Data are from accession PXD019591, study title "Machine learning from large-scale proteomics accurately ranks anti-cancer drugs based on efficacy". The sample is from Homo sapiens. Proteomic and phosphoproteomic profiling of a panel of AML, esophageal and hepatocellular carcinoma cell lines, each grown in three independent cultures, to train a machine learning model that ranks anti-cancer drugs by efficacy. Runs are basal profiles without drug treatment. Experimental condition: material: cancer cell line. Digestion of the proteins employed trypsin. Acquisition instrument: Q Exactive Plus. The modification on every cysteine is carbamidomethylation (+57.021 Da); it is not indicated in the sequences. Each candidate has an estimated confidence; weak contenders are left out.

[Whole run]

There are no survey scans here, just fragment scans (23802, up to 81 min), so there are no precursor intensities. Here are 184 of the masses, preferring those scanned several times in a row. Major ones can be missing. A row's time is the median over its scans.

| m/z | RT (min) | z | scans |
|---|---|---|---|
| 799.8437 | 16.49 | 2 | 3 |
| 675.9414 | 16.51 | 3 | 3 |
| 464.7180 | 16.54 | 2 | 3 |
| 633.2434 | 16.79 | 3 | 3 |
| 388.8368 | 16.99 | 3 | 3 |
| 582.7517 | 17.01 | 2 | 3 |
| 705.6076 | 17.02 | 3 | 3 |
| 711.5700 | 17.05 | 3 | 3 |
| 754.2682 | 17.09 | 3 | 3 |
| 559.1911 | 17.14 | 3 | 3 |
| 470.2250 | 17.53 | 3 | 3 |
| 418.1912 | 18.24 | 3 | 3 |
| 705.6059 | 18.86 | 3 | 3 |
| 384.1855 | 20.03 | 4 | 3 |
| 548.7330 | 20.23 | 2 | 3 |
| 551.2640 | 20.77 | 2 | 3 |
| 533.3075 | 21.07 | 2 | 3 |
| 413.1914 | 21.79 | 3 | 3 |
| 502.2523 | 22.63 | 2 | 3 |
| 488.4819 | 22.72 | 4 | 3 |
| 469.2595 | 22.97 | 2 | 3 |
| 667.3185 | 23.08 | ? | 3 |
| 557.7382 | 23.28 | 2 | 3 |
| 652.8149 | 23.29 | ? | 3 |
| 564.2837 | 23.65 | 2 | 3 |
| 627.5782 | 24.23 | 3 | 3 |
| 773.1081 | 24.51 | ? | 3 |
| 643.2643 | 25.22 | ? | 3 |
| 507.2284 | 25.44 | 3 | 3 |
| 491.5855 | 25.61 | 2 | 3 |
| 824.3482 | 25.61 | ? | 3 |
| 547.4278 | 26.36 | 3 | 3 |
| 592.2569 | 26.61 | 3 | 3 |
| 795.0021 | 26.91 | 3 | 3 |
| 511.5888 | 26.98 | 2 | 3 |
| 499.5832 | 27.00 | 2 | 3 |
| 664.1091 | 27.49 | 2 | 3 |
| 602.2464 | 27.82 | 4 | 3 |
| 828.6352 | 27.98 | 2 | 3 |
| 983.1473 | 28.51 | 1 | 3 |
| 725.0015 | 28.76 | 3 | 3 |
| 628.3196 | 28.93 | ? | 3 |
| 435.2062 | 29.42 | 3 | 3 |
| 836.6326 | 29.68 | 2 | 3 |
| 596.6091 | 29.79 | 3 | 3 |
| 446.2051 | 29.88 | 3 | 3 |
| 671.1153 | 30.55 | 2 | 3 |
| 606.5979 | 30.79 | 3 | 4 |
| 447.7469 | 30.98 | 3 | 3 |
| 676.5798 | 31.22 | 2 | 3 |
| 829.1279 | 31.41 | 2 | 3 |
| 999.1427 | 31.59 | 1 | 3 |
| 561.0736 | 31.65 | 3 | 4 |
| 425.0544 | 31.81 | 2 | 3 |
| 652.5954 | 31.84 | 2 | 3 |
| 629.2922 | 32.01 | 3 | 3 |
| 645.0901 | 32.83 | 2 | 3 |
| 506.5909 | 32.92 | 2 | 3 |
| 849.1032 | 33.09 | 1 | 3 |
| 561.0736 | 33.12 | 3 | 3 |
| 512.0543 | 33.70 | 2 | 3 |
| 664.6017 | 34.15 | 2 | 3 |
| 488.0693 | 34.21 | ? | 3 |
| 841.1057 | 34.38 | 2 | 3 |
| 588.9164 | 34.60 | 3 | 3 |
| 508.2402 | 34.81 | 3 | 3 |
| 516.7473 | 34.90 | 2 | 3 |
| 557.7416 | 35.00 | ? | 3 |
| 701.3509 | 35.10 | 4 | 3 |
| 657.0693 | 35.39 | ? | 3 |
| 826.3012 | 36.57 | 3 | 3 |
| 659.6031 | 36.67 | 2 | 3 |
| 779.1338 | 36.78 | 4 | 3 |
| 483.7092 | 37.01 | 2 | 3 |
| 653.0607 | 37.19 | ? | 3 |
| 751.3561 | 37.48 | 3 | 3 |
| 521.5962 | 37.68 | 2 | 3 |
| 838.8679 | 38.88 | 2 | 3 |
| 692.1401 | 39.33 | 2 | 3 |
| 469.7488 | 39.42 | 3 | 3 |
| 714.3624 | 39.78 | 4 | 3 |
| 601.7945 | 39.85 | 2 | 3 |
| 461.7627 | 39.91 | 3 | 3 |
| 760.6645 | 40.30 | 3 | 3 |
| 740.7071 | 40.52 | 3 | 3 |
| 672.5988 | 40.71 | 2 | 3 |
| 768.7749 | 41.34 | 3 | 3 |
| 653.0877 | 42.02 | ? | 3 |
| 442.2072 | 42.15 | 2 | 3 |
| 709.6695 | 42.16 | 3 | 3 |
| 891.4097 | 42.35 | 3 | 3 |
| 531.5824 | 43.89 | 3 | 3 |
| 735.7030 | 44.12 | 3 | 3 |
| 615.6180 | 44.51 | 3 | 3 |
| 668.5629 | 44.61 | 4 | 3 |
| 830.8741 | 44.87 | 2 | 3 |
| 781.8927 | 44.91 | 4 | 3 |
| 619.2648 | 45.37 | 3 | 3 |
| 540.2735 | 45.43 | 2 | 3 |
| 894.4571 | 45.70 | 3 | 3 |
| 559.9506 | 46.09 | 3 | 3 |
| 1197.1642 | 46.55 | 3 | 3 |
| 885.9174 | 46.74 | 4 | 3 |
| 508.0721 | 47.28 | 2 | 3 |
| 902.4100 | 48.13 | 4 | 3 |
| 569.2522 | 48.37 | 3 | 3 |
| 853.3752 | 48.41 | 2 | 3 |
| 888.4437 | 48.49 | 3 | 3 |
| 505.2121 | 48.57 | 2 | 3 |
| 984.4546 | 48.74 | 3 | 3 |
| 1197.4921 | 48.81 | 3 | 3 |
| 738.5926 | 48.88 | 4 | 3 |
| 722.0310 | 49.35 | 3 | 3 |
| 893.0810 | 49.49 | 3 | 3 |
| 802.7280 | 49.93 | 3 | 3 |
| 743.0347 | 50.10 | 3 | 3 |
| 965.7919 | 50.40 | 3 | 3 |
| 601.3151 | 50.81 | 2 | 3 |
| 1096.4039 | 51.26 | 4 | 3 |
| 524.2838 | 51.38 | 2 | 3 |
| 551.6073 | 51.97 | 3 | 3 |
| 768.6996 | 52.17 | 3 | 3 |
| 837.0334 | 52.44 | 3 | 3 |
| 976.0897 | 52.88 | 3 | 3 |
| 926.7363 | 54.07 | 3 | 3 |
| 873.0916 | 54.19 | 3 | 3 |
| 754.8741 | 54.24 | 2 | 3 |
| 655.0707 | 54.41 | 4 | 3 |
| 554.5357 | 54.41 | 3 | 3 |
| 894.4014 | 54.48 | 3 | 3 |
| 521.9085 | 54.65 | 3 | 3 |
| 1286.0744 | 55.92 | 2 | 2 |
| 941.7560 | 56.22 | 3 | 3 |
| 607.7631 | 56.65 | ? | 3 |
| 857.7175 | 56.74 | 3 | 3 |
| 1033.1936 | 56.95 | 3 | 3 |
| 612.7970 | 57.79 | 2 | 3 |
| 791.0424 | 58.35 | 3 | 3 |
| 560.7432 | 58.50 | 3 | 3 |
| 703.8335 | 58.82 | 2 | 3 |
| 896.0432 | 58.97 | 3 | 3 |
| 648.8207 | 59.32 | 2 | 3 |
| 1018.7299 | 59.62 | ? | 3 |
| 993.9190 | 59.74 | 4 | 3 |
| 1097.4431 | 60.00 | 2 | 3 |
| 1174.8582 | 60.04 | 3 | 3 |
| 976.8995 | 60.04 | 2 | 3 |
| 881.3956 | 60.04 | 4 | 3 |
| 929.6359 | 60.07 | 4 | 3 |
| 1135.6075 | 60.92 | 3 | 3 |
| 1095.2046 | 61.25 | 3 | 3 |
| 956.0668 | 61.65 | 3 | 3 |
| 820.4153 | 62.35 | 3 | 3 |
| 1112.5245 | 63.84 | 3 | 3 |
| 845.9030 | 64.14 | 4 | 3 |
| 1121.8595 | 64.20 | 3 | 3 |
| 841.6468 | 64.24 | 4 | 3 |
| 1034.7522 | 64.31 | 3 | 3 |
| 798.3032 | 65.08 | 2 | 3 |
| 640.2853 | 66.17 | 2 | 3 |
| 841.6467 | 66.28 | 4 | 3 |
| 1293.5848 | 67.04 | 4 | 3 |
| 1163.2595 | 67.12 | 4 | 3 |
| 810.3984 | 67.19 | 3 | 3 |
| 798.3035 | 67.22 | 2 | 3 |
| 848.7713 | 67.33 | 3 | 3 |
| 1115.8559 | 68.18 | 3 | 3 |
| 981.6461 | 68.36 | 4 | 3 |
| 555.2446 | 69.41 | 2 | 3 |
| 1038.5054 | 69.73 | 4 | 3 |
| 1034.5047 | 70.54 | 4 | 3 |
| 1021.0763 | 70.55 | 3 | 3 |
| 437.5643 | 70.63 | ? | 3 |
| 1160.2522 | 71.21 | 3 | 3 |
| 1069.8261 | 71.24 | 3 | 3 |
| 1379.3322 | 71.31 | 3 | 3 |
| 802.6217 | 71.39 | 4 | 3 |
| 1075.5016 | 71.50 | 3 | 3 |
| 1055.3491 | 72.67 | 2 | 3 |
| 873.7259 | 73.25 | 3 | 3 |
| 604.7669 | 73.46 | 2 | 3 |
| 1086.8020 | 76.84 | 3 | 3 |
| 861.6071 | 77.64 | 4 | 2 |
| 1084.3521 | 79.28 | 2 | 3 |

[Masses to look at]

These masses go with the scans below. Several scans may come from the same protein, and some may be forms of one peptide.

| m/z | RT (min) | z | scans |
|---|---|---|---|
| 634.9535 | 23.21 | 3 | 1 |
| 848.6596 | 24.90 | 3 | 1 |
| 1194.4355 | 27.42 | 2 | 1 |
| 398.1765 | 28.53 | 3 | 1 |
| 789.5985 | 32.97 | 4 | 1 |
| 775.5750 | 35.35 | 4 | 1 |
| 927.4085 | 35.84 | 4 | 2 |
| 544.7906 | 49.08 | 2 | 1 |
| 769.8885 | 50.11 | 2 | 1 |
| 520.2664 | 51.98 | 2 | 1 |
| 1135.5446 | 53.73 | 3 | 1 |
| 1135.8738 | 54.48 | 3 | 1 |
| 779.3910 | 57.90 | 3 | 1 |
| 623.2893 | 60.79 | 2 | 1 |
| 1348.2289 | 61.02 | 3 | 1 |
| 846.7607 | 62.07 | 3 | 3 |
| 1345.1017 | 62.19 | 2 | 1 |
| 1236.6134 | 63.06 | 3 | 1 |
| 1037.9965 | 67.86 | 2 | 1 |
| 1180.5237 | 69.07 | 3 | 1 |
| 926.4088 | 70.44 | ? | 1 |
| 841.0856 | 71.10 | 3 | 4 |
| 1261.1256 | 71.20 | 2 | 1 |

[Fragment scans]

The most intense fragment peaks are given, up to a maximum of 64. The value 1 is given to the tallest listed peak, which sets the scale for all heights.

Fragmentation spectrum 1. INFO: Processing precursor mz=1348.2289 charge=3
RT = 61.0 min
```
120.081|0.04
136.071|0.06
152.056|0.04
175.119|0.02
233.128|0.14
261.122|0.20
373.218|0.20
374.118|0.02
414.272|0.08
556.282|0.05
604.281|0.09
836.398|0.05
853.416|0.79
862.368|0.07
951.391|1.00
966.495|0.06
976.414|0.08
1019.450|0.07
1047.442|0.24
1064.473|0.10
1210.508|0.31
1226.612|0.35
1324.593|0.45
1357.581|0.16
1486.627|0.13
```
What it could be:
- RANFDEENAYFEDEEEDSSNVDLPYIPAENS(+79.97)PTR, probable
Source protein: ATP-dependent RNA helicase DDX42 (DDX42, Q86XP3)
Peak labels: 175.119 y1, 373.218 y3, 951.391 y8, 1064.473 y9, 1324.593 y11, 604.281 b5, 862.368 b7, 976.414 b8, 1047.442 b9, 1210.508 b10, 1357.581 b11, 1486.627 b12, 556.282 y5-H3PO4, 853.416 y8-H3PO4, 966.495 y9-H3PO4, 1226.612 y11-H3PO4, 1019.450 y18-NH3++, 233.128 int PY-CO, 261.122 int PY, 374.118 int DEE, 120.081 imm(F)

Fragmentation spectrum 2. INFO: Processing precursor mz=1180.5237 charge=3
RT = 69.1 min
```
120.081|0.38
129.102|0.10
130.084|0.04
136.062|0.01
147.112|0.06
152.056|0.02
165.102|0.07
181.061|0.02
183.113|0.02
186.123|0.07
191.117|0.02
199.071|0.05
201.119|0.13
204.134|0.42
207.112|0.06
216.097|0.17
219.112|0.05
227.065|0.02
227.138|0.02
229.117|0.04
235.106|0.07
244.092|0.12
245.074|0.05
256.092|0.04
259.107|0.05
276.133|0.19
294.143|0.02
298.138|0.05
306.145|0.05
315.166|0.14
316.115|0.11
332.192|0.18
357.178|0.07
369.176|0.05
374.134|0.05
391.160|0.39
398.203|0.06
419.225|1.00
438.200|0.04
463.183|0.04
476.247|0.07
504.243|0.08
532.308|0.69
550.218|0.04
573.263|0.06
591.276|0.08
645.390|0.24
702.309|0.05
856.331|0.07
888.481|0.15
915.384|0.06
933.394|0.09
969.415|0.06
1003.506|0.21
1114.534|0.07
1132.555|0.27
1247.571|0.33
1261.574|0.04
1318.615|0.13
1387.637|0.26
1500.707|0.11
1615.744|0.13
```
What it could be:
- FQDLSEGSSISQLSFAEDIS(+79.97)ADEDDQILSQGK, confident
Source protein: Ribosomal RNA processing protein 1 homolog B (RRP1B, Q14684)
Peak labels: 147.112 y1, 204.134 y2, 332.192 y3, 419.225 y4, 532.308 y5, 645.390 y6, 888.481 y8, 1003.506 y9, 1132.555 y10, 1247.571 y11, 1318.615 y12, 276.133 b2, 391.160 b3, 504.243 b4, 591.276 b5, 129.102 y1-H2O, 130.084 y1-NH3, 186.123 y2-H2O, 315.166 y3-NH3, 1114.534 y10-H2O, 1387.637 y13-H3PO4, 1500.707 y14-H3PO4, 1615.744 y15-H3PO4, 259.107 b2-NH3, 374.134 b3-NH3, 573.263 b5-H2O, 702.309 b6-H2O, 933.394 b9-H2O, 1261.574 b12-H2O, 476.247 a4, 191.117 int FA-CO, 207.112 int SF-CO, 216.097 int SQ, 219.112 int FA, 227.065 int ED-H2O, 229.117 int DL, 235.106 int SF, 244.092 int QD, 245.074 int ED, 306.145 int SFA, 316.115 int AED, 357.178 int QDL, 463.183 int FAED, 120.081 imm(F)

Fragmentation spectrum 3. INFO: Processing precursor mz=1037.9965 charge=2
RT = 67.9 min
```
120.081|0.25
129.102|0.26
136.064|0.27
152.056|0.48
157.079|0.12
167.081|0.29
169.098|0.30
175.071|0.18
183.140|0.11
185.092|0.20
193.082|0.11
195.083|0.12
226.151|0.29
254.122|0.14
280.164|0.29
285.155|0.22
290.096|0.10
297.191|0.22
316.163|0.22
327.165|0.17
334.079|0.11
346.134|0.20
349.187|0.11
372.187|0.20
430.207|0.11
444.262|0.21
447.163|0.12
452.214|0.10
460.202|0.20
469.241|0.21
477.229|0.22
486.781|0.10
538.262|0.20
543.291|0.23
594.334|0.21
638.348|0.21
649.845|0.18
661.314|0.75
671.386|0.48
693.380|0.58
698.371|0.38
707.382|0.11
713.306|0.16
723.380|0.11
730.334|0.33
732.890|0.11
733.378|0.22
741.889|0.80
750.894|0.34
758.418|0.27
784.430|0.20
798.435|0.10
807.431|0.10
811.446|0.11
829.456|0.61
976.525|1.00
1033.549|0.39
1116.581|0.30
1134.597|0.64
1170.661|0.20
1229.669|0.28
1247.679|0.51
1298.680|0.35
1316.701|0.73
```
What it could be:
- KPAFNLSAFGTLS(+79.97)PSLGNSS, confident
Source protein: Nuclear pore complex protein Nup153 (NUP153, P49790)
Peak labels: 193.082 y2, 477.229 y5, 661.314 y7, 297.191 b3, 444.262 b4, 671.386 b6, 758.418 b7, 829.456 b8, 976.525 b9, 1033.549 b10, 1134.597 b11, 1247.679 b12, 175.071 y2-H2O, 290.096 y3-NH3, 346.134 y4-H2O, 460.202 y5-NH3, 730.334 y8-H3PO4, 280.164 b3-NH3, 811.446 b8-H2O, 1116.581 b11-H2O, 1229.669 b12-H2O, 1316.701 b13-H3PO4, 707.382 b14-H3PO4++, 750.894 b15-H3PO4++, 807.431 b16-H3PO4++, 167.081 int PS-H2O, 169.098 int PA, 185.092 int PS, 285.155 int LGN, 316.163 int PAF, 372.187 int SLGN, 430.207 int PAFN, 469.241 int PSLGN, 543.291 int PAFNL, 120.081 imm(F)

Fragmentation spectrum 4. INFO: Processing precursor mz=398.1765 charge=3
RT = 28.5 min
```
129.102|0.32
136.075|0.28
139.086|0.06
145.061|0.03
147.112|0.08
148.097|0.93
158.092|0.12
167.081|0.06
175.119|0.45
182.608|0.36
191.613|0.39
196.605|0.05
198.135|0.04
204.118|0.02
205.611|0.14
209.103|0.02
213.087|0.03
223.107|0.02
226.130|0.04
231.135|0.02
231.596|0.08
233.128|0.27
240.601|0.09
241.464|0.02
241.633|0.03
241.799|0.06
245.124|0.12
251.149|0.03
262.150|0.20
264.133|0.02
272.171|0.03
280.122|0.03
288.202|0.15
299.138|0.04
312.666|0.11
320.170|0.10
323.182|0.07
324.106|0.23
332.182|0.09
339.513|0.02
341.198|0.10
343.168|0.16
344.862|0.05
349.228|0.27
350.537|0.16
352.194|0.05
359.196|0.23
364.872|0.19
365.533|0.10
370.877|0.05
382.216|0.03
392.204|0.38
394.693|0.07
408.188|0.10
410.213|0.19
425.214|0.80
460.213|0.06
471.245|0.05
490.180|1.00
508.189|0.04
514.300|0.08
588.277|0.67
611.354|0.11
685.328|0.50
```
What it could be:
- RS(+79.97)PSPYYSR, confident
Source protein: Transformer-2 protein homolog beta (TRA2B, P62995) (or a close relative)
Peak labels: 175.119 y1, 262.150 y2, 425.214 y3, 588.277 y4, 685.328 y5, 343.168 y5++, 324.106 b2, 508.189 b4, 158.092 y1-NH3, 245.124 y2-NH3, 408.188 y3-NH3, 226.130 b2-H3PO4, 323.182 b3-H3PO4, 410.213 b4-H3PO4, 490.180 b4-H2O, 205.611 b4-H3PO4++, 136.075 imm(Y)

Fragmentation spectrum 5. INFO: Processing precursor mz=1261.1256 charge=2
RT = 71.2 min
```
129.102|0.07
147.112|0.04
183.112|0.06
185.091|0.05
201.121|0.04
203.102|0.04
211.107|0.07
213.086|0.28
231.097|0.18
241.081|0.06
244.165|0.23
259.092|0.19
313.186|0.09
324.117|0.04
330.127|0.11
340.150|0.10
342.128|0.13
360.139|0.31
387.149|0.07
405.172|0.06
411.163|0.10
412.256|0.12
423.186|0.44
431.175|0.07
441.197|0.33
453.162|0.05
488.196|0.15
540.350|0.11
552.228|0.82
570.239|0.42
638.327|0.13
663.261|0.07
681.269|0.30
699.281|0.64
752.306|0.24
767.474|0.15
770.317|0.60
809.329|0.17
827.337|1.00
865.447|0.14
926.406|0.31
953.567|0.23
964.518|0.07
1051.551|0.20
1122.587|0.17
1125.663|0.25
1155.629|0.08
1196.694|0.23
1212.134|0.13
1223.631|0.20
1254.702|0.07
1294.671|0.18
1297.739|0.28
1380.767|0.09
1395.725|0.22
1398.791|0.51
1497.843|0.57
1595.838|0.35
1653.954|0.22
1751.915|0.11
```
What it could be:
- (-17.03)-QVETEEAGVVTTATASVNLKVS(+79.97)PK, confident
Source protein: PC4 and SFRS1-interacting protein (PSIP1, O75475)
Peak labels: 147.112 y1, 244.165 y2, 411.163 y3, 638.327 y5, 865.447 y7, 964.518 y8, 1051.551 y9, 1122.587 y10, 1223.631 y11, 1294.671 y12, 1395.725 y13, 1595.838 y15, 1751.915 y17, 211.107 b2, 340.150 b3, 441.197 b4, 570.239 b5, 699.281 b6, 770.317 b7, 827.337 b8, 926.406 b9, 129.102 y1-H2O, 313.186 y3-H3PO4, 412.256 y4-H3PO4, 540.350 y5-H3PO4, 767.474 y7-H3PO4, 953.567 y9-H3PO4, 1125.663 y11-H3PO4, 1196.694 y12-H3PO4, 1297.739 y13-H3PO4, 1398.791 y14-H3PO4, 1653.954 y17-H3PO4, 423.186 b4-H2O, 552.228 b5-H2O, 681.269 b6-H2O, 752.306 b7-H2O, 809.329 b8-H2O, 183.112 a2, 1212.134 precursor-H3PO4++, 185.091 int TT-H2O, 201.121 int VT, 203.102 int TT, 213.086 int ET-H2O, 231.097 int ET, 241.081 int EE-H2O, 259.092 int EE, 330.127 int EEA, 342.128 int ETE-H2O, 360.139 int ETE, 387.149 int EEAG, 431.175 int TEEA

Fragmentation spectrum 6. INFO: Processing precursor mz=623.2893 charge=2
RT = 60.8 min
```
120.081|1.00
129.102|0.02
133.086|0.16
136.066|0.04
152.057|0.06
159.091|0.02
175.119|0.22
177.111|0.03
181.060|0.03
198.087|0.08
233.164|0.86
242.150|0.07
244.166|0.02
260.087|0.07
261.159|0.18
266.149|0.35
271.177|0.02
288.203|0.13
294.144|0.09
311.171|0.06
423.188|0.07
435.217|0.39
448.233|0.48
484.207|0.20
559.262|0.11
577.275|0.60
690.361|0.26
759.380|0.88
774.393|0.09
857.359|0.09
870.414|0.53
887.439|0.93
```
What it could be:
- FLQS(+79.97)LECLR, confident
Source protein: Uncharacterized protein C11orf96 (C11orf96, Q7Z7L8)
Peak labels: 175.119 y1, 288.203 y2, 448.233 y3, 577.275 y4, 690.361 y5, 857.359 y6, 261.159 b2, 271.177 y2-NH3, 559.262 y4-H2O, 759.380 y6-H3PO4, 887.439 y7-H3PO4, 484.207 y7-H2O++, 233.164 a2, 242.150 int LQ, 120.081 imm(F)

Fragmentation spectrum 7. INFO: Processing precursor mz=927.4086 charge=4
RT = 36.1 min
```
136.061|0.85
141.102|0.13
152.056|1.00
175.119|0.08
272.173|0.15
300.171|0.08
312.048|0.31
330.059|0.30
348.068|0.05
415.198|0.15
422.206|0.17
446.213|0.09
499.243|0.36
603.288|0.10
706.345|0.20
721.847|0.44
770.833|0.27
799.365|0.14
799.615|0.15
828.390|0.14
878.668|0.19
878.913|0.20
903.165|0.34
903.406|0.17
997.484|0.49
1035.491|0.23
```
What it could be:
- IWDPTPSHTPAGAATPGRGDT(+79.97)PGHAT(+79.97)PGHGGATSSAR, unlikely
- IWDPTPSHTPAGAAT(+79.97)PGRGDTPGHAT(+79.97)PGHGGATSSAR, unlikely
Localization is not certain.
Source protein: Splicing factor 3B subunit 1 (SF3B1, O75533), if the peptide is right
Peak labels (top candidate): 175.119 y1, 706.345 y8, 422.206 y9++, 997.484 y11, 499.243 y11++, 770.833 y16++, 300.171 b2, 415.198 b3, 1035.491 b9, 721.847 y16-H3PO4++, 272.173 a2

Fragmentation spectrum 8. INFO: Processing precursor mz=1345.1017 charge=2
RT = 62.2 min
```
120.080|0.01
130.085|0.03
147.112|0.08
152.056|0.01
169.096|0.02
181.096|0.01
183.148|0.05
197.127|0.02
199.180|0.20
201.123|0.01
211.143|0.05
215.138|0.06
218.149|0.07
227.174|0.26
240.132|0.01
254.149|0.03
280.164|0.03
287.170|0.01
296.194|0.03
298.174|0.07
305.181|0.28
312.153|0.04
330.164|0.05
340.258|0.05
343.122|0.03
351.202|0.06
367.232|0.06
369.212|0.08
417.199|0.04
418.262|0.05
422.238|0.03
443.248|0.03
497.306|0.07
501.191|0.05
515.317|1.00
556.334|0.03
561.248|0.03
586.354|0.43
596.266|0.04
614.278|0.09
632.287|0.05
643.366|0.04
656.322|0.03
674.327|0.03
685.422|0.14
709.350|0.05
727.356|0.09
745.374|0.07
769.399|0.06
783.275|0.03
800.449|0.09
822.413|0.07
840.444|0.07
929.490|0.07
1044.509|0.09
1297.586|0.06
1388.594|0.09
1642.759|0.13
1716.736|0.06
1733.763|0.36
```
What it could be:
- LILTDSGSAPTFCS(+79.97)DDEDVAPLSAK, probable
- LILTDSGSAPT(+79.97)FCSDDEDVAPLSAK, unlikely
Localization is not certain.
Source protein: Protein FAM193A (FAM193A, P78312)
Peak labels (top candidate): 147.112 y1, 218.149 y2, 305.181 y3, 418.262 y4, 515.317 y5, 586.354 y6, 685.422 y7, 800.449 y8, 929.490 y9, 1044.509 y10, 227.174 b2, 340.258 b3, 556.334 b5, 643.366 b6, 130.085 y1-NH3, 201.123 y2-NH3, 287.170 y3-H2O, 497.306 y5-H2O, 1388.594 y13-H3PO4, 1733.763 y16-H3PO4, 769.399 b8-H2O, 840.444 b9-H2O, 199.180 a2, 169.096 int AP, 183.148 int PL-CO, 197.127 int LT-H2O, 211.143 int PL, 215.138 int LT, 280.164 int PLS-H2O, 298.174 int PLS, 312.153 int LTD-H2O, 330.164 int LTD, 369.212 int APLS, 417.199 int LTDS, 443.248 int ILTD, 120.080 imm(F)

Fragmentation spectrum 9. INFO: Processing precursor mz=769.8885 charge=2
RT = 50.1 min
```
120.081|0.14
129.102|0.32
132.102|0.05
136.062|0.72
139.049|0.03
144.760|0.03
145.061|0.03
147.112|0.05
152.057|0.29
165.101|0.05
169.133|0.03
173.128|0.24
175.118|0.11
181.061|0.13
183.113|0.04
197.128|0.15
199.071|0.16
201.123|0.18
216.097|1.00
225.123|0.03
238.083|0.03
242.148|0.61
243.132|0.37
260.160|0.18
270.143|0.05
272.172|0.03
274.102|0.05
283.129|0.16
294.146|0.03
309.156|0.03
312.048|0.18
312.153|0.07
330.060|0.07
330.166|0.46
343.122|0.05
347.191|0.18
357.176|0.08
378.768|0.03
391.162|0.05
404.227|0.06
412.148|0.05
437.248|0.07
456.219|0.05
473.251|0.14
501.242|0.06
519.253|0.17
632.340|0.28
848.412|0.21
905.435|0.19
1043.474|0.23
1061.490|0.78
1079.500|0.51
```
What it could be:
- KFQDLSEGSSISQL, confident
Source protein: Ribosomal RNA processing protein 1 homolog B (RRP1B, Q14684)
Peak labels: 132.102 y1, 260.160 y2, 347.191 y3, 404.227 b3, 519.253 b4, 632.340 b5, 848.412 b7, 905.435 b8, 1079.500 b10, 242.148 y2-H2O, 243.132 y2-NH3, 330.166 y3-NH3, 501.242 b4-H2O, 1061.490 b10-H2O, 274.102 int SEG, 357.176 int QDL, 391.162 int FQD, 120.081 imm(F)

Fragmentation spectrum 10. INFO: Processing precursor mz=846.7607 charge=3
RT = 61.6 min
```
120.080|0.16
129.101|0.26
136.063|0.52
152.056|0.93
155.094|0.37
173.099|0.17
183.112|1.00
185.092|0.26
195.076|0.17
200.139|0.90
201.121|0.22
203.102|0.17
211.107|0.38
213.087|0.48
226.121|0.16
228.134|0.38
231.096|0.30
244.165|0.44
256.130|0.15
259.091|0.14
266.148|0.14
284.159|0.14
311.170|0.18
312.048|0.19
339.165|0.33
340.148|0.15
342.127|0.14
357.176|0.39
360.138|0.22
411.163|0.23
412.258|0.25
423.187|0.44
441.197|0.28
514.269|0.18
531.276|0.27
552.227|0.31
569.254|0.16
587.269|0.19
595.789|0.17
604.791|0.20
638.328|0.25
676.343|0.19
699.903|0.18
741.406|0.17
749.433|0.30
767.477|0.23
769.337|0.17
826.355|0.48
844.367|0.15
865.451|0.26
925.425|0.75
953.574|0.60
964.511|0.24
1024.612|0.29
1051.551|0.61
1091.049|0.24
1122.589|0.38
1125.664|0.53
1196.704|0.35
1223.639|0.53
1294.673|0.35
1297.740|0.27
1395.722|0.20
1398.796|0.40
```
Compared with scan 5, this peptide measures about 17.02 Da heavier. Shared peaks include scan 5's y5, y7, y8, y9, y10, y11, y12 and y13. Moved by the same mass: scan 5's b2 to 228.134, b3 to 357.176, b5 to 587.269, b8 to 844.367.
What it could be:
- QVETEEAGVVTTATASVNLKVS(+79.97)PK, confident
Source protein: PC4 and SFRS1-interacting protein (PSIP1, O75475)
Peak labels: 244.165 y2, 411.163 y3, 638.328 y5, 865.451 y7, 964.511 y8, 1051.551 y9, 1122.589 y10, 1223.639 y11, 1294.673 y12, 1395.722 y13, 228.134 b2, 357.176 b3, 587.269 b5, 844.367 b8, 129.101 y1-H2O, 412.258 y4-H3PO4, 767.477 y7-H3PO4, 953.574 y9-H3PO4, 1024.612 y10-H3PO4, 1125.664 y11-H3PO4, 1196.704 y12-H3PO4, 1297.740 y13-H3PO4, 1398.796 y14-H3PO4, 699.903 y14-H3PO4++, 749.433 y15-H3PO4++, 211.107 b2-NH3, 339.165 b3-H2O, 340.148 b3-NH3, 441.197 b4-NH3, 569.254 b5-H2O, 769.337 b7-H2O, 826.355 b8-H2O, 925.425 b9-H2O, 200.139 a2, 183.112 int VT-H2O, 185.092 int TT-H2O, 201.121 int VT, 203.102 int TT, 213.087 int ET-H2O, 231.096 int ET, 259.091 int EE, 342.127 int ETE-H2O, 360.138 int ETE

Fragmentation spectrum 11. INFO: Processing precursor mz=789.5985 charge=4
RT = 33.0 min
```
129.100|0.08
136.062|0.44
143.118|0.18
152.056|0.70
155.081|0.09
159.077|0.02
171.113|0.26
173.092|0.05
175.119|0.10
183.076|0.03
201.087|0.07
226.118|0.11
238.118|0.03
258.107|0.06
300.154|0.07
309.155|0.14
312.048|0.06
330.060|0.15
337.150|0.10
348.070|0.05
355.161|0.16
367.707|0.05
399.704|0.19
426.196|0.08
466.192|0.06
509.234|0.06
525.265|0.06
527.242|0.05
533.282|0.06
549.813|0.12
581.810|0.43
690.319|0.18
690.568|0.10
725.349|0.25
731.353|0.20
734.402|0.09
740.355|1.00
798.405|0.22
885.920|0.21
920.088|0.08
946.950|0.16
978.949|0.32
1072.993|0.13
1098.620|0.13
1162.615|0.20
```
What it could be:
- VAEPGAEATSSTGEES(+79.97)GSEHPPAVPM(+15.99)HNKR, possible
- VAEPGAEATSSTGEESGS(+79.97)EHPPAVPM(+15.99)HNKR, possible
Localization is not certain.
Source protein: Ribosomal RNA processing protein 1 homolog B (RRP1B, Q14684)
Peak labels (top candidate): 175.119 y1, 798.405 y6, 399.704 y6++, 533.282 y9++, 1162.615 y10, 581.810 y10++, 171.113 b2, 300.154 b3, 525.265 b6, 725.349 b8, 734.402 y6-CH4SO, 367.707 y6-CH4SO++, 1098.620 y10-CH4SO, 549.813 y10-CH4SO++, 885.920 y16-H3PO4++, 978.949 y18-H3PO4++, 1072.993 y20-H3PO4++, 143.118 a2, 226.118 int PGA, 258.107 int GAE, 355.161 int AEPG, 426.196 int PGAEA, 527.242 int M(+15.99)HNK

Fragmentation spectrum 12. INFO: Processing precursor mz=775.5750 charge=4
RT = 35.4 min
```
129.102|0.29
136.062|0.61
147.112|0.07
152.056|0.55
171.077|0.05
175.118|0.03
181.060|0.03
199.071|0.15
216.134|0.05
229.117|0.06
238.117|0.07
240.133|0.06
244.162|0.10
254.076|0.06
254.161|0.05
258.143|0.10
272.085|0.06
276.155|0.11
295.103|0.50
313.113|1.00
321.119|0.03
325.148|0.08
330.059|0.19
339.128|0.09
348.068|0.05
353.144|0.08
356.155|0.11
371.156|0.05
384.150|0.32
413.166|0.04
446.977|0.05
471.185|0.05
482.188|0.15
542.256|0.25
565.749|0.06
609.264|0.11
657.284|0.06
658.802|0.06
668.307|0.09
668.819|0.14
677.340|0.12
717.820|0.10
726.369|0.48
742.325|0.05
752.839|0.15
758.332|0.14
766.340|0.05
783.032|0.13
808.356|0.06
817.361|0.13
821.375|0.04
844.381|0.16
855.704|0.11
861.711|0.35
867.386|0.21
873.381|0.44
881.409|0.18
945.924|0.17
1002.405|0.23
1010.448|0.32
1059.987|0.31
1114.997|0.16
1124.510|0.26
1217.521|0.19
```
What it could be:
- (-17.03)-QSNASS(+79.97)DVEVEEKETSVSKEDTDHEEK, probable
- (-17.03)-QSNAS(+79.97)SDVEVEEKETSVSKEDTDHEEK, unlikely
Localization is not certain.
Source protein: PC4 and SFRS1-interacting protein (PSIP1, O75475)
Peak labels (top candidate): 147.112 y1, 276.155 y2, 542.256 y4, 657.284 y5, 758.332 y6, 1002.405 y8, 565.749 y9++, 1217.521 y10, 609.264 y10++, 658.802 y11++, 752.839 y13++, 817.361 y14++, 881.409 y15++, 945.924 y16++, 1010.448 y17++, 1059.987 y18++, 1124.510 y19++, 783.032 y20+++, 821.375 y21+++, 199.071 b2, 313.113 b3, 384.150 b4, 471.185 b5, 129.102 y1-H2O, 258.143 y2-H2O, 371.156 y6-NH3++, 808.356 y14-H2O++, 181.060 b2-H2O, 295.103 b3-H2O, 171.077 a2, 356.155 a4, 216.134 int SK, 229.117 int VE

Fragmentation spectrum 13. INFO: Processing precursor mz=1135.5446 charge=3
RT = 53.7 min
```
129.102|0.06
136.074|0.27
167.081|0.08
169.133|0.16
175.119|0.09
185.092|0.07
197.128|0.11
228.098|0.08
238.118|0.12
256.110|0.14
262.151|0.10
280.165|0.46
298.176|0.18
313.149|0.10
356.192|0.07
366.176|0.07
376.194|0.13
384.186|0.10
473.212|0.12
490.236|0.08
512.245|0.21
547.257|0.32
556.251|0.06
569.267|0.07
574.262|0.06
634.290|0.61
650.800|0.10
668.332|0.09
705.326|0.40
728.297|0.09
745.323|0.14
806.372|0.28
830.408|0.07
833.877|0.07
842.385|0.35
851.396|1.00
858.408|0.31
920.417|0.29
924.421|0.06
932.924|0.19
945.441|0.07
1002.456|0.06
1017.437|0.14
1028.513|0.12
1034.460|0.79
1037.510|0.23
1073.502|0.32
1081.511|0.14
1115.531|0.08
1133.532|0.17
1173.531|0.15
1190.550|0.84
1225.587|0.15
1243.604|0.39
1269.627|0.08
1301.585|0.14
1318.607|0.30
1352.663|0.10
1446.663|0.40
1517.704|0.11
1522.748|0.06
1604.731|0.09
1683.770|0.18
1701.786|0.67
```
What it could be:
- GIPGFGNTGNISGAPVTYPSAGAQGVNNTASGNNSR, confident
Source protein: ATP-dependent RNA helicase DDX42 (DDX42, Q86XP3)
Peak labels: 175.119 y1, 262.151 y2, 376.194 y3, 490.236 y4, 547.257 y5, 634.290 y6, 705.326 y7, 806.372 y8, 920.417 y9, 1034.460 y10, 1133.532 y11, 1190.550 y12, 1318.607 y13, 1446.663 y15, 1517.704 y16, 1604.731 y17, 1701.786 y18, 851.396 y18++, 932.924 y19++, 1081.511 y22++, 1028.513 b11, 1243.604 b14, 473.212 y4-NH3, 1017.437 y10-NH3, 1173.531 y12-NH3, 1301.585 y13-NH3, 650.800 y13-H2O++, 1683.770 y18-H2O, 842.385 y18-H2O++, 924.421 y19-NH3++, 1225.587 b14-H2O, 167.081 int PS-H2O, 169.133 int PV-CO, 185.092 int PS, 197.128 int PV, 280.165 int PVT-H2O, 298.176 int PVT, 313.149 int SGAP, 356.192 int AQGV, 384.186 int PSAGA, 512.245 int PSAGAQ, 574.262 int PGFGNT, 136.074 imm(Y)

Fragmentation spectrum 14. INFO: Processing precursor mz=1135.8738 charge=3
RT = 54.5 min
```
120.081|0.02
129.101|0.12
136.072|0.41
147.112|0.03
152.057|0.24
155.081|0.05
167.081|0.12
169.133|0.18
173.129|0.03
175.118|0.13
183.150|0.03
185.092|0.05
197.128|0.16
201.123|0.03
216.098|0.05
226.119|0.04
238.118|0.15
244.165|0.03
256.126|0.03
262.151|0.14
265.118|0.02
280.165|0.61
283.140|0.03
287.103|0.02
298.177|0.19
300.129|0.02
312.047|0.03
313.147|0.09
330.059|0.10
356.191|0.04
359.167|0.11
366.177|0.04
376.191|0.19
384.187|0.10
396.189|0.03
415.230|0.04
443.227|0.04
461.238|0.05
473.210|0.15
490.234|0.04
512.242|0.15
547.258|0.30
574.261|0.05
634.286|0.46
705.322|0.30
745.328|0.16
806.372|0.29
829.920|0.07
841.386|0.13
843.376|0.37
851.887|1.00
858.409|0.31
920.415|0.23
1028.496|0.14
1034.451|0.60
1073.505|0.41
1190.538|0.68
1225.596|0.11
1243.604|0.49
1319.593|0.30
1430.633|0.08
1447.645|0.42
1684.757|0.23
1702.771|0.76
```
Against scan 13, the neutral mass is about 0.99 Da heavier. Recurring here: scan 13's y4, y5, y6, y7, y8, y9, y10 and y12. Moved by the same mass, divided by the ion's charge: scan 13's y13 to 1319.593, y15 to 1447.645, y18 to 1702.771, y18++ to 851.887.
What it could be:
- GIPGFGNTGNISGAPVTYPSAGAQ(+0.98)GVNNTASGNNSR, probable
Source protein: ATP-dependent RNA helicase DDX42 (DDX42, Q86XP3)
Peak labels: 175.118 y1, 262.151 y2, 376.191 y3, 490.234 y4, 547.258 y5, 634.286 y6, 705.322 y7, 806.372 y8, 920.415 y9, 1034.451 y10, 1190.538 y12, 1319.593 y13, 1447.645 y15, 1702.771 y18, 851.887 y18++, 1028.496 b11, 1243.604 b14, 359.167 y3-NH3, 473.210 y4-NH3, 1430.633 y15-NH3, 1684.757 y18-H2O, 843.376 y18-NH3++, 1073.505 y22-NH3++, 1225.596 b14-H2O, 155.081 int PG, 167.081 int PS-H2O, 169.133 int PV-CO, 173.129 int IS-CO, 185.092 int PS, 197.128 int PV, 201.123 int IS, 216.098 int NT, 226.119 int GAP, 238.118 int PSA-H2O, 256.126 int PSA, 265.118 int TY, 280.165 int PVT-H2O, 298.177 int PVT, 313.147 int SGAP, 384.187 int PSAGA, 415.230 int IPGF, 461.238 int PVTY, 574.261 int PGFGNT, 120.081 imm(F)

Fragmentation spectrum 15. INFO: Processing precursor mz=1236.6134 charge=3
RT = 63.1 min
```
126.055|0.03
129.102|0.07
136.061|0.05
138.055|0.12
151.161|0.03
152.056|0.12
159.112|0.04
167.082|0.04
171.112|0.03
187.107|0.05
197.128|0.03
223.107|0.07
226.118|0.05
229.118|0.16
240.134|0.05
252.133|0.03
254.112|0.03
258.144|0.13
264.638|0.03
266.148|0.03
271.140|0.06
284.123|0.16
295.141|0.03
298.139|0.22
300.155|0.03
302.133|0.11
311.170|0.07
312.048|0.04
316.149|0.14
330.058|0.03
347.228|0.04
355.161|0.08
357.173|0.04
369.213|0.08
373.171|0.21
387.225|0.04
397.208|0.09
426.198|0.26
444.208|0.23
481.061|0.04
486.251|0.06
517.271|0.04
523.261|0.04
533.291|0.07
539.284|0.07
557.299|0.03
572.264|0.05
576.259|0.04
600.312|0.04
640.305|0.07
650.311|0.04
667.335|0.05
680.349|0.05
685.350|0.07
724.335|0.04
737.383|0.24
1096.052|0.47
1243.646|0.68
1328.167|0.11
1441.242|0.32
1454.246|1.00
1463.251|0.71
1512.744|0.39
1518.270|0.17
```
What it could be:
- IDSVAAQPTATS(+79.97)PVVYTRPAISSFSSSGIGFGESLK, likely
- IDSVAAQPT(+79.97)ATSPVVYTRPAISSFSSSGIGFGESLK, unlikely
- IDSVAAQPTAT(+79.97)SPVVYTRPAISSFSSSGIGFGESLK, unlikely
Localization is not certain.
Source protein: Nuclear pore complex protein Nup153 (NUP153, P49790)
Peak labels (top candidate): 347.228 y3, 533.291 y5, 737.383 y7, 1096.052 y21++, 1243.646 y24++, 229.118 b2, 316.149 b3, 486.251 b5, 685.350 b7, 129.102 y1-H2O, 258.144 y5-H2O++, 1463.251 y29-H3PO4++, 298.139 b3-H2O, 397.208 b4-H2O, 539.284 b6-H2O, 667.335 b7-H2O, 159.112 int SV-CO, 171.112 int VA, 187.107 int SV, 197.128 int PV, 226.118 int QP, 271.140 int AAQ, 284.123 int DSV-H2O, 302.133 int DSV, 369.213 int PAIS, 373.171 int DSVA

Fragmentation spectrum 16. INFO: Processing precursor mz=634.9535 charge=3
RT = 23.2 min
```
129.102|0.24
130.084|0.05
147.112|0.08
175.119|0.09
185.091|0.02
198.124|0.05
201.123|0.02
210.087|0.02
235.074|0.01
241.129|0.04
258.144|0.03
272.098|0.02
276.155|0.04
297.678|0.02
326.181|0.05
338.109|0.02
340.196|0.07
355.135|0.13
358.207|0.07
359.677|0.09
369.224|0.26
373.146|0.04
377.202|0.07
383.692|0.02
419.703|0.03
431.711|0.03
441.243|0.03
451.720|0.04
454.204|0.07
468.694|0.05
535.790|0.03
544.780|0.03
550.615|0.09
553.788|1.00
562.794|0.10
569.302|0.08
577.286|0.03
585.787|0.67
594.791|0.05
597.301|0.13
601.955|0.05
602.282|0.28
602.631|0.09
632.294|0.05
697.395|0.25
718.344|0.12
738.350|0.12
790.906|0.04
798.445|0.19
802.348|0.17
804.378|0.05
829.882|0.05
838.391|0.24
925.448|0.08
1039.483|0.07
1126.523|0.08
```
What it could be:
- KS(+79.97)LGSSHSNSSSSSLTEK, probable
Source protein: Protein FAM76B (FAM76B, Q5HYJ3)
Peak labels: 147.112 y1, 276.155 y2, 377.202 y3, 925.448 y9, 1039.483 y10, 1126.523 y11, 632.294 y12++, 804.378 y16++, 129.102 y1-H2O, 130.084 y1-NH3, 258.144 y2-H2O, 198.124 b2-H3PO4, 383.692 b8-H3PO4++, 829.882 b17-H3PO4++

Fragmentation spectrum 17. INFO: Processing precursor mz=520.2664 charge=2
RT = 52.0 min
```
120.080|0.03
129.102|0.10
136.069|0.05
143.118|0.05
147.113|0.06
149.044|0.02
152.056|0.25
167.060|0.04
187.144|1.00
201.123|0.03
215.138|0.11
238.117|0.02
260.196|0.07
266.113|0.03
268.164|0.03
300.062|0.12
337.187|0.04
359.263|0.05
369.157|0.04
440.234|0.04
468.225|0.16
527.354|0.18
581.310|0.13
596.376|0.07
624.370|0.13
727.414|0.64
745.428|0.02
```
What it could be:
- TIMS(+79.97)PAVLK, confident
Source protein: RNA-binding protein 10 (RBM10, P98175)
Peak labels: 147.113 y1, 260.196 y2, 359.263 y3, 527.354 y5, 215.138 b2, 129.102 y1-H2O, 596.376 y6-H3PO4, 727.414 y7-H3PO4, 187.144 a2, 268.164 int PAV

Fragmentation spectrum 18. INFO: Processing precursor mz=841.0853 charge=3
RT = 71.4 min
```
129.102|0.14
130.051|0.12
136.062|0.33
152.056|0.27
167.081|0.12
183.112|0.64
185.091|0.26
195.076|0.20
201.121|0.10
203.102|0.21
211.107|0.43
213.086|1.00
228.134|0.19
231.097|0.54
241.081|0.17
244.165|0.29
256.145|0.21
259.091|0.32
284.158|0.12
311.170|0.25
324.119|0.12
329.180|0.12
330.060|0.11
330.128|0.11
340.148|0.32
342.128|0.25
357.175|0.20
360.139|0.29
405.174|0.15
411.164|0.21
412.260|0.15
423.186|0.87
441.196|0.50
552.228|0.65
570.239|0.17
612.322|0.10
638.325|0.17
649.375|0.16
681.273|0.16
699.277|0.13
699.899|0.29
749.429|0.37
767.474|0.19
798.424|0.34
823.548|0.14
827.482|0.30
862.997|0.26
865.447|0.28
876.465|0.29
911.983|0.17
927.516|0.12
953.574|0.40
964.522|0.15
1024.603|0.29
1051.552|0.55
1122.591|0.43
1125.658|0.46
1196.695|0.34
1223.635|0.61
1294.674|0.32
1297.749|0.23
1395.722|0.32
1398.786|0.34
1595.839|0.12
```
The same neutral mass as scan 5, in a different charge state and at about the same time. Shared peaks include that scan's y7, y8, y9, y10, y11, y12, y13 and y15.
What it could be:
- (-17.03)-QVETEEAGVVTTATASVNLKVS(+79.97)PK, confident
Source protein: PC4 and SFRS1-interacting protein (PSIP1, O75475)
Peak labels: 244.165 y2, 411.164 y3, 638.325 y5, 865.447 y7, 964.522 y8, 1051.552 y9, 1122.591 y10, 1223.635 y11, 612.322 y11++, 1294.674 y12, 1395.722 y13, 1595.839 y15, 798.424 y15++, 876.465 y17++, 911.983 y18++, 211.107 b2, 340.148 b3, 441.196 b4, 570.239 b5, 699.277 b6, 129.102 y1-H2O, 767.474 y7-H3PO4, 953.574 y9-H3PO4, 1024.603 y10-H3PO4, 1125.658 y11-H3PO4, 1196.695 y12-H3PO4, 1297.749 y13-H3PO4, 649.375 y13-H3PO4++, 1398.786 y14-H3PO4, 699.899 y14-H3PO4++, 749.429 y15-H3PO4++, 827.482 y17-H3PO4++, 862.997 y18-H3PO4++, 927.516 y19-H3PO4++, 423.186 b4-H2O, 552.228 b5-H2O, 681.273 b6-H2O, 183.112 a2, 185.091 int TT-H2O, 201.121 int VT, 203.102 int TT, 213.086 int ET-H2O, 228.134 int NL, 231.097 int ET, 241.081 int EE-H2O, 259.091 int EE, 330.128 int EEA, 342.128 int ETE-H2O, 357.175 int EAGV, 360.139 int ETE

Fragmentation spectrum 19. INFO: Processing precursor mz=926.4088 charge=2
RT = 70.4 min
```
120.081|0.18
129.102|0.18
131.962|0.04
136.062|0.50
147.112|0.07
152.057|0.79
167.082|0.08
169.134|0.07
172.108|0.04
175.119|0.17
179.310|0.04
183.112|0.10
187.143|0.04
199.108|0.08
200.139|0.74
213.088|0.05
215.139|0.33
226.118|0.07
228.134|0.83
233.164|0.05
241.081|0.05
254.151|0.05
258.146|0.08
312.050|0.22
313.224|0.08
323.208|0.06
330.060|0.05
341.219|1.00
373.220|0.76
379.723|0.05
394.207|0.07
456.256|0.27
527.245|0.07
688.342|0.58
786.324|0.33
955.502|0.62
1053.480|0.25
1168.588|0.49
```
What it could be:
- NLLFS(+79.97)GSPAVTMT(+79.97)PTR, possible
- NLLFSGS(+79.97)PAVTMT(+79.97)PTR, possible
Localization is not certain.
Source protein: Rho GTPase-activating protein 19 (ARHGAP19, Q14CB8)
Peak labels (top candidate): 175.119 y1, 373.220 y3, 786.324 y6, 1053.480 y9, 527.245 y9++, 228.134 b2, 341.219 b3, 456.256 y4-H3PO4, 688.342 y6-H3PO4, 955.502 y9-H3PO4, 323.208 b3-H2O, 200.139 a2, 313.224 a3, 199.108 int PT, 120.081 imm(F)

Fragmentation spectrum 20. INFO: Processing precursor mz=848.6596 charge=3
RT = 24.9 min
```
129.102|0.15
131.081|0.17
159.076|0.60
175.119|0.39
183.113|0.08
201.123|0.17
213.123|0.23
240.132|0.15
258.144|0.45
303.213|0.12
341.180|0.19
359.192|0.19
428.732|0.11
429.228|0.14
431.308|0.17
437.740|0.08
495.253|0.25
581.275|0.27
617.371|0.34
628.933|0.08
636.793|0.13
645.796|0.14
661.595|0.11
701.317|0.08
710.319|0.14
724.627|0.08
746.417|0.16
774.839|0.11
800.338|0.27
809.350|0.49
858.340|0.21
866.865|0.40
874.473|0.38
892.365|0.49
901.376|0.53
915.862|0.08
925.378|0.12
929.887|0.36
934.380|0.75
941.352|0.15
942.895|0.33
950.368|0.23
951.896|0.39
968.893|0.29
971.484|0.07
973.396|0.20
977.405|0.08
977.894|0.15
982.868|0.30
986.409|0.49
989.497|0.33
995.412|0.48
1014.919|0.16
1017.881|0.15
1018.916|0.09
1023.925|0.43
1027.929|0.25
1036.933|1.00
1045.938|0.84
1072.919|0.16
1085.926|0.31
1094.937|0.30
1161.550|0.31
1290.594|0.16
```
What it could be:
- TGVTSTS(+79.97)DS(+79.97)EEEGDDQEGEKKR, probable
- TGVTS(+79.97)TSDS(+79.97)EEEGDDQEGEKKR, unlikely
Localization is not certain.
Source protein: PC4 and SFRS1-interacting protein (PSIP1, O75475)
Peak labels (top candidate): 175.119 y1, 303.213 y2, 431.308 y3, 617.371 y5, 746.417 y6, 874.473 y7, 437.740 y7++, 989.497 y8, 495.253 y8++, 1161.550 y10, 581.275 y10++, 1290.594 y11, 645.796 y11++, 710.319 y12++, 774.839 y13++, 858.340 y14++, 159.076 b2, 258.144 b3, 359.192 b4, 428.732 y7-H2O++, 429.228 y7-NH3++, 971.484 y8-H2O, 636.793 y11-H2O++, 701.317 y12-H2O++, 809.350 y14-H3PO4++, 866.865 y15-H3PO4++, 950.368 y16-H3PO4++, 1094.937 y19-H3PO4++, 240.132 b3-H2O, 341.180 b4-H2O, 131.081 a2, 183.113 int VT-H2O, 201.123 int VT

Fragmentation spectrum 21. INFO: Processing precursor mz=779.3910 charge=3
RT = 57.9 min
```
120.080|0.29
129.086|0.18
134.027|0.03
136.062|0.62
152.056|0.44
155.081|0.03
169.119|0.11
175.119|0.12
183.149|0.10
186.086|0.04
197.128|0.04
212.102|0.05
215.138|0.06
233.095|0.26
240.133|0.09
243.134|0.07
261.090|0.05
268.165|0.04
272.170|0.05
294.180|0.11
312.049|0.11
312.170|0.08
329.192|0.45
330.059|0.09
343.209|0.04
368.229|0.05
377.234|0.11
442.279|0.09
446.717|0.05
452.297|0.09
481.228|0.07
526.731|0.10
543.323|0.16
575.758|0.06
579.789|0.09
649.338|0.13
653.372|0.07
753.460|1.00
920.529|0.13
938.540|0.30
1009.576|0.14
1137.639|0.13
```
What it could be:
- RIS(+79.97)IVENCFGAAGQPLTIPGR, confident
Source protein: Pleckstrin homology domain-containing family F member 2 (PLEKHF2, Q9H8W4)
Peak labels: 175.119 y1, 329.192 y3, 442.279 y4, 543.323 y5, 753.460 y7, 377.234 y7++, 938.540 y9, 1009.576 y10, 1137.639 y12, 649.338 b5, 446.717 b7++, 526.731 b8++, 312.170 y3-NH3, 368.229 y7-H2O++, 920.529 y9-H2O, 452.297 b4-H3PO4, 579.789 b10-H3PO4++, 155.081 int PG, 186.086 int GQ, 197.128 int LT-H2O, 215.138 int LT, 268.165 int IPG, 120.080 imm(F)

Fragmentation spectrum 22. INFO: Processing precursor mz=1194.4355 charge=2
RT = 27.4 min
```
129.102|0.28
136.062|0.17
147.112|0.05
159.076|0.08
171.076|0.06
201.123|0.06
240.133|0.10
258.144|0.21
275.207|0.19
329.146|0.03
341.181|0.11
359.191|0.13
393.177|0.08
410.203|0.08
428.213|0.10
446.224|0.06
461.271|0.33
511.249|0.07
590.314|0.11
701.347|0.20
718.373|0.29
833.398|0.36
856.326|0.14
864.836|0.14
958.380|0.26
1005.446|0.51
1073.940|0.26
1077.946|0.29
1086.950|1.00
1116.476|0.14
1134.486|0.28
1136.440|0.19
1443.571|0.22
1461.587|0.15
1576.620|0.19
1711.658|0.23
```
Relative to scan 20, the neutral mass is about 156.10 Da lighter. Recurring here: that scan's b2, b3 and b4. Moved by the same mass: that scan's y2 to 147.112 (y1 here), y3 to 275.207 (y2 here), y5 to 461.271 (y4 here), y6 to 590.314 (y5 here), y7 to 718.373 (y6 here).
What it could be:
- TGVTSTS(+79.97)DS(+79.97)EEEGDDQEGEKK, possible
- TGVTST(+79.97)SDS(+79.97)EEEGDDQEGEKK, unlikely
- TGVTS(+79.97)TSDS(+79.97)EEEGDDQEGEKK, unlikely
Localization is not certain.
Source protein: PC4 and SFRS1-interacting protein (PSIP1, O75475)
Peak labels (top candidate): 147.112 y1, 275.207 y2, 461.271 y4, 590.314 y5, 718.373 y6, 833.398 y7, 1005.446 y9, 1134.486 y10, 159.076 b2, 258.144 b3, 359.191 b4, 446.224 b5, 129.102 y1-H2O, 701.347 y6-NH3, 1116.476 y10-H2O, 1461.587 y13-H3PO4, 1576.620 y14-H3PO4, 240.133 b3-H2O, 341.181 b4-H2O, 428.213 b5-H2O, 201.123 int VT

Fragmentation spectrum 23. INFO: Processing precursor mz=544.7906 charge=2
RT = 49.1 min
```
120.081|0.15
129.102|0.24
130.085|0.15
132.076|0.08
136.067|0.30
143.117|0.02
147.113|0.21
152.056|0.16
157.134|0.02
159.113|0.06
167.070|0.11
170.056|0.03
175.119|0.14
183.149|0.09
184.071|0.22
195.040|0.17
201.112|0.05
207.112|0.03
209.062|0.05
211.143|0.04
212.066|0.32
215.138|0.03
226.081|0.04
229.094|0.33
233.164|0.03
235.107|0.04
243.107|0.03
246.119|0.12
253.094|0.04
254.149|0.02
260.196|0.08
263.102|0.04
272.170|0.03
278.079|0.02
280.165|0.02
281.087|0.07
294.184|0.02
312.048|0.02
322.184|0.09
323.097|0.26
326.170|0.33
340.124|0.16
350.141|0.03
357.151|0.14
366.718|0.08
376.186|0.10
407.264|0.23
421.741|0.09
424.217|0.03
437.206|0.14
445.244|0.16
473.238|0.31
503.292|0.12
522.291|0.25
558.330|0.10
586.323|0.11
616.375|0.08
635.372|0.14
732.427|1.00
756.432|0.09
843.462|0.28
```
What it could be:
- NNQPIDFLK, confident
Source protein: Bleomycin hydrolase (BLMH, Q13867)
Peak labels: 147.113 y1, 260.196 y2, 407.264 y3, 522.291 y4, 635.372 y5, 732.427 y6, 366.718 y6++, 229.094 b2, 357.151 b3, 129.102 y1-H2O, 130.085 y1-NH3, 843.462 y7-NH3, 421.741 y7-H2O++, 212.066 b2-NH3, 340.124 b3-NH3, 183.149 int PI-CO, 211.143 int PI, 235.107 int DF-CO, 243.107 int NQ, 263.102 int DF, 326.170 int PID, 376.186 int IDF, 473.238 int PIDF, 586.323 int PIDFL, 120.081 imm(F)

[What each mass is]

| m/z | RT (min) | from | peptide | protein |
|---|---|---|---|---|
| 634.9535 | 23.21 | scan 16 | KS(+79.97)LGSSHSNSSSSSLTEK | FAM76B |
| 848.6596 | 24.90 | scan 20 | TGVTSTS(+79.97)DS(+79.97)EEEGDDQEGEKKR (site uncertain) | PSIP1 |
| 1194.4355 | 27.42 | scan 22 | TGVTSTS(+79.97)DS(+79.97)EEEGDDQEGEKK (site uncertain) | PSIP1 |
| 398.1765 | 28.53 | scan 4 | RS(+79.97)PSPYYSR | TRA2B (or a close relative) |
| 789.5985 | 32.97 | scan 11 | VAEPGAEATSSTGEES(+79.97)GSEHPPAVPM(+15.99)HNKR (site uncertain) | RRP1B |
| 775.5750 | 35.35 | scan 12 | (-17.03)-QSNASS(+79.97)DVEVEEKETSVSKEDTDHEEK (site uncertain) | PSIP1 |
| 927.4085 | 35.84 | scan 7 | IWDPTPSHTPAGAATPGRGDT(+79.97)PGHAT(+79.97)PGHGGATSSAR (only a guess) | SF3B1, if the peptide is right |
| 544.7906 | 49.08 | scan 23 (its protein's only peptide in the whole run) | NNQPIDFLK | BLMH (rests on one peptide) |
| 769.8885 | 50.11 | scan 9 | KFQDLSEGSSISQL | RRP1B |
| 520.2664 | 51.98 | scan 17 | TIMS(+79.97)PAVLK | RBM10 |
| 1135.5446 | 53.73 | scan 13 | GIPGFGNTGNISGAPVTYPSAGAQGVNNTASGNNSR | DDX42 |
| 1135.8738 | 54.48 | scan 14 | GIPGFGNTGNISGAPVTYPSAGAQ(+0.98)GVNNTASGNNSR | DDX42 |
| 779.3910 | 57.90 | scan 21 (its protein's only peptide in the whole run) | RIS(+79.97)IVENCFGAAGQPLTIPGR | PLEKHF2 (rests on one peptide) |
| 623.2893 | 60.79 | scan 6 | FLQS(+79.97)LECLR | C11orf96 |
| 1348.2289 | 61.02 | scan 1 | RANFDEENAYFEDEEEDSSNVDLPYIPAENS(+79.97)PTR | DDX42 |
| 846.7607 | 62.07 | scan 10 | QVETEEAGVVTTATASVNLKVS(+79.97)PK | PSIP1 |
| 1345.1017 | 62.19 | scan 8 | LILTDSGSAPTFCS(+79.97)DDEDVAPLSAK (site uncertain) | FAM193A |
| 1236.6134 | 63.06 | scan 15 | IDSVAAQPTATS(+79.97)PVVYTRPAISSFSSSGIGFGESLK (site uncertain) | NUP153 |
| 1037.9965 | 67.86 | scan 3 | KPAFNLSAFGTLS(+79.97)PSLGNSS | NUP153 |
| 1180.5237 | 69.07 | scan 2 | FQDLSEGSSISQLSFAEDIS(+79.97)ADEDDQILSQGK | RRP1B |
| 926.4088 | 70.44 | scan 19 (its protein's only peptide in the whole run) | NLLFS(+79.97)GSPAVTMT(+79.97)PTR (site uncertain) | ARHGAP19 (rests on one peptide) |
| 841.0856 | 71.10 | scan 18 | (-17.03)-QVETEEAGVVTTATASVNLKVS(+79.97)PK | PSIP1 |
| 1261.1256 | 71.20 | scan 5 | (-17.03)-QVETEEAGVVTTATASVNLKVS(+79.97)PK | PSIP1 |

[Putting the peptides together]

- Scans 1, 13 and 14: 2 peptides of ATP-dependent RNA helicase DDX42 (DDX42, Q86XP3). These scans cover residues 66-99 and 762-797 of its 938 residues.
- Scans 2, 9 and 11: 3 peptides of Ribosomal RNA processing protein 1 homolog B (RRP1B, Q14684). These scans cover residues 330-362 and 443-472 of its 758 residues.
- Scans 3 and 15: 2 peptides of Nuclear pore complex protein Nup153 (NUP153, P49790). These scans cover residues 228-247 and 622-657 of its 1475 residues.
- Scans 5, 10, 12, 18, 20 and 22: 4 peptides of PC4 and SFRS1-interacting protein (PSIP1, O75475). These scans cover residues 101-127, 156-179 and 267-288 of its 530 residues.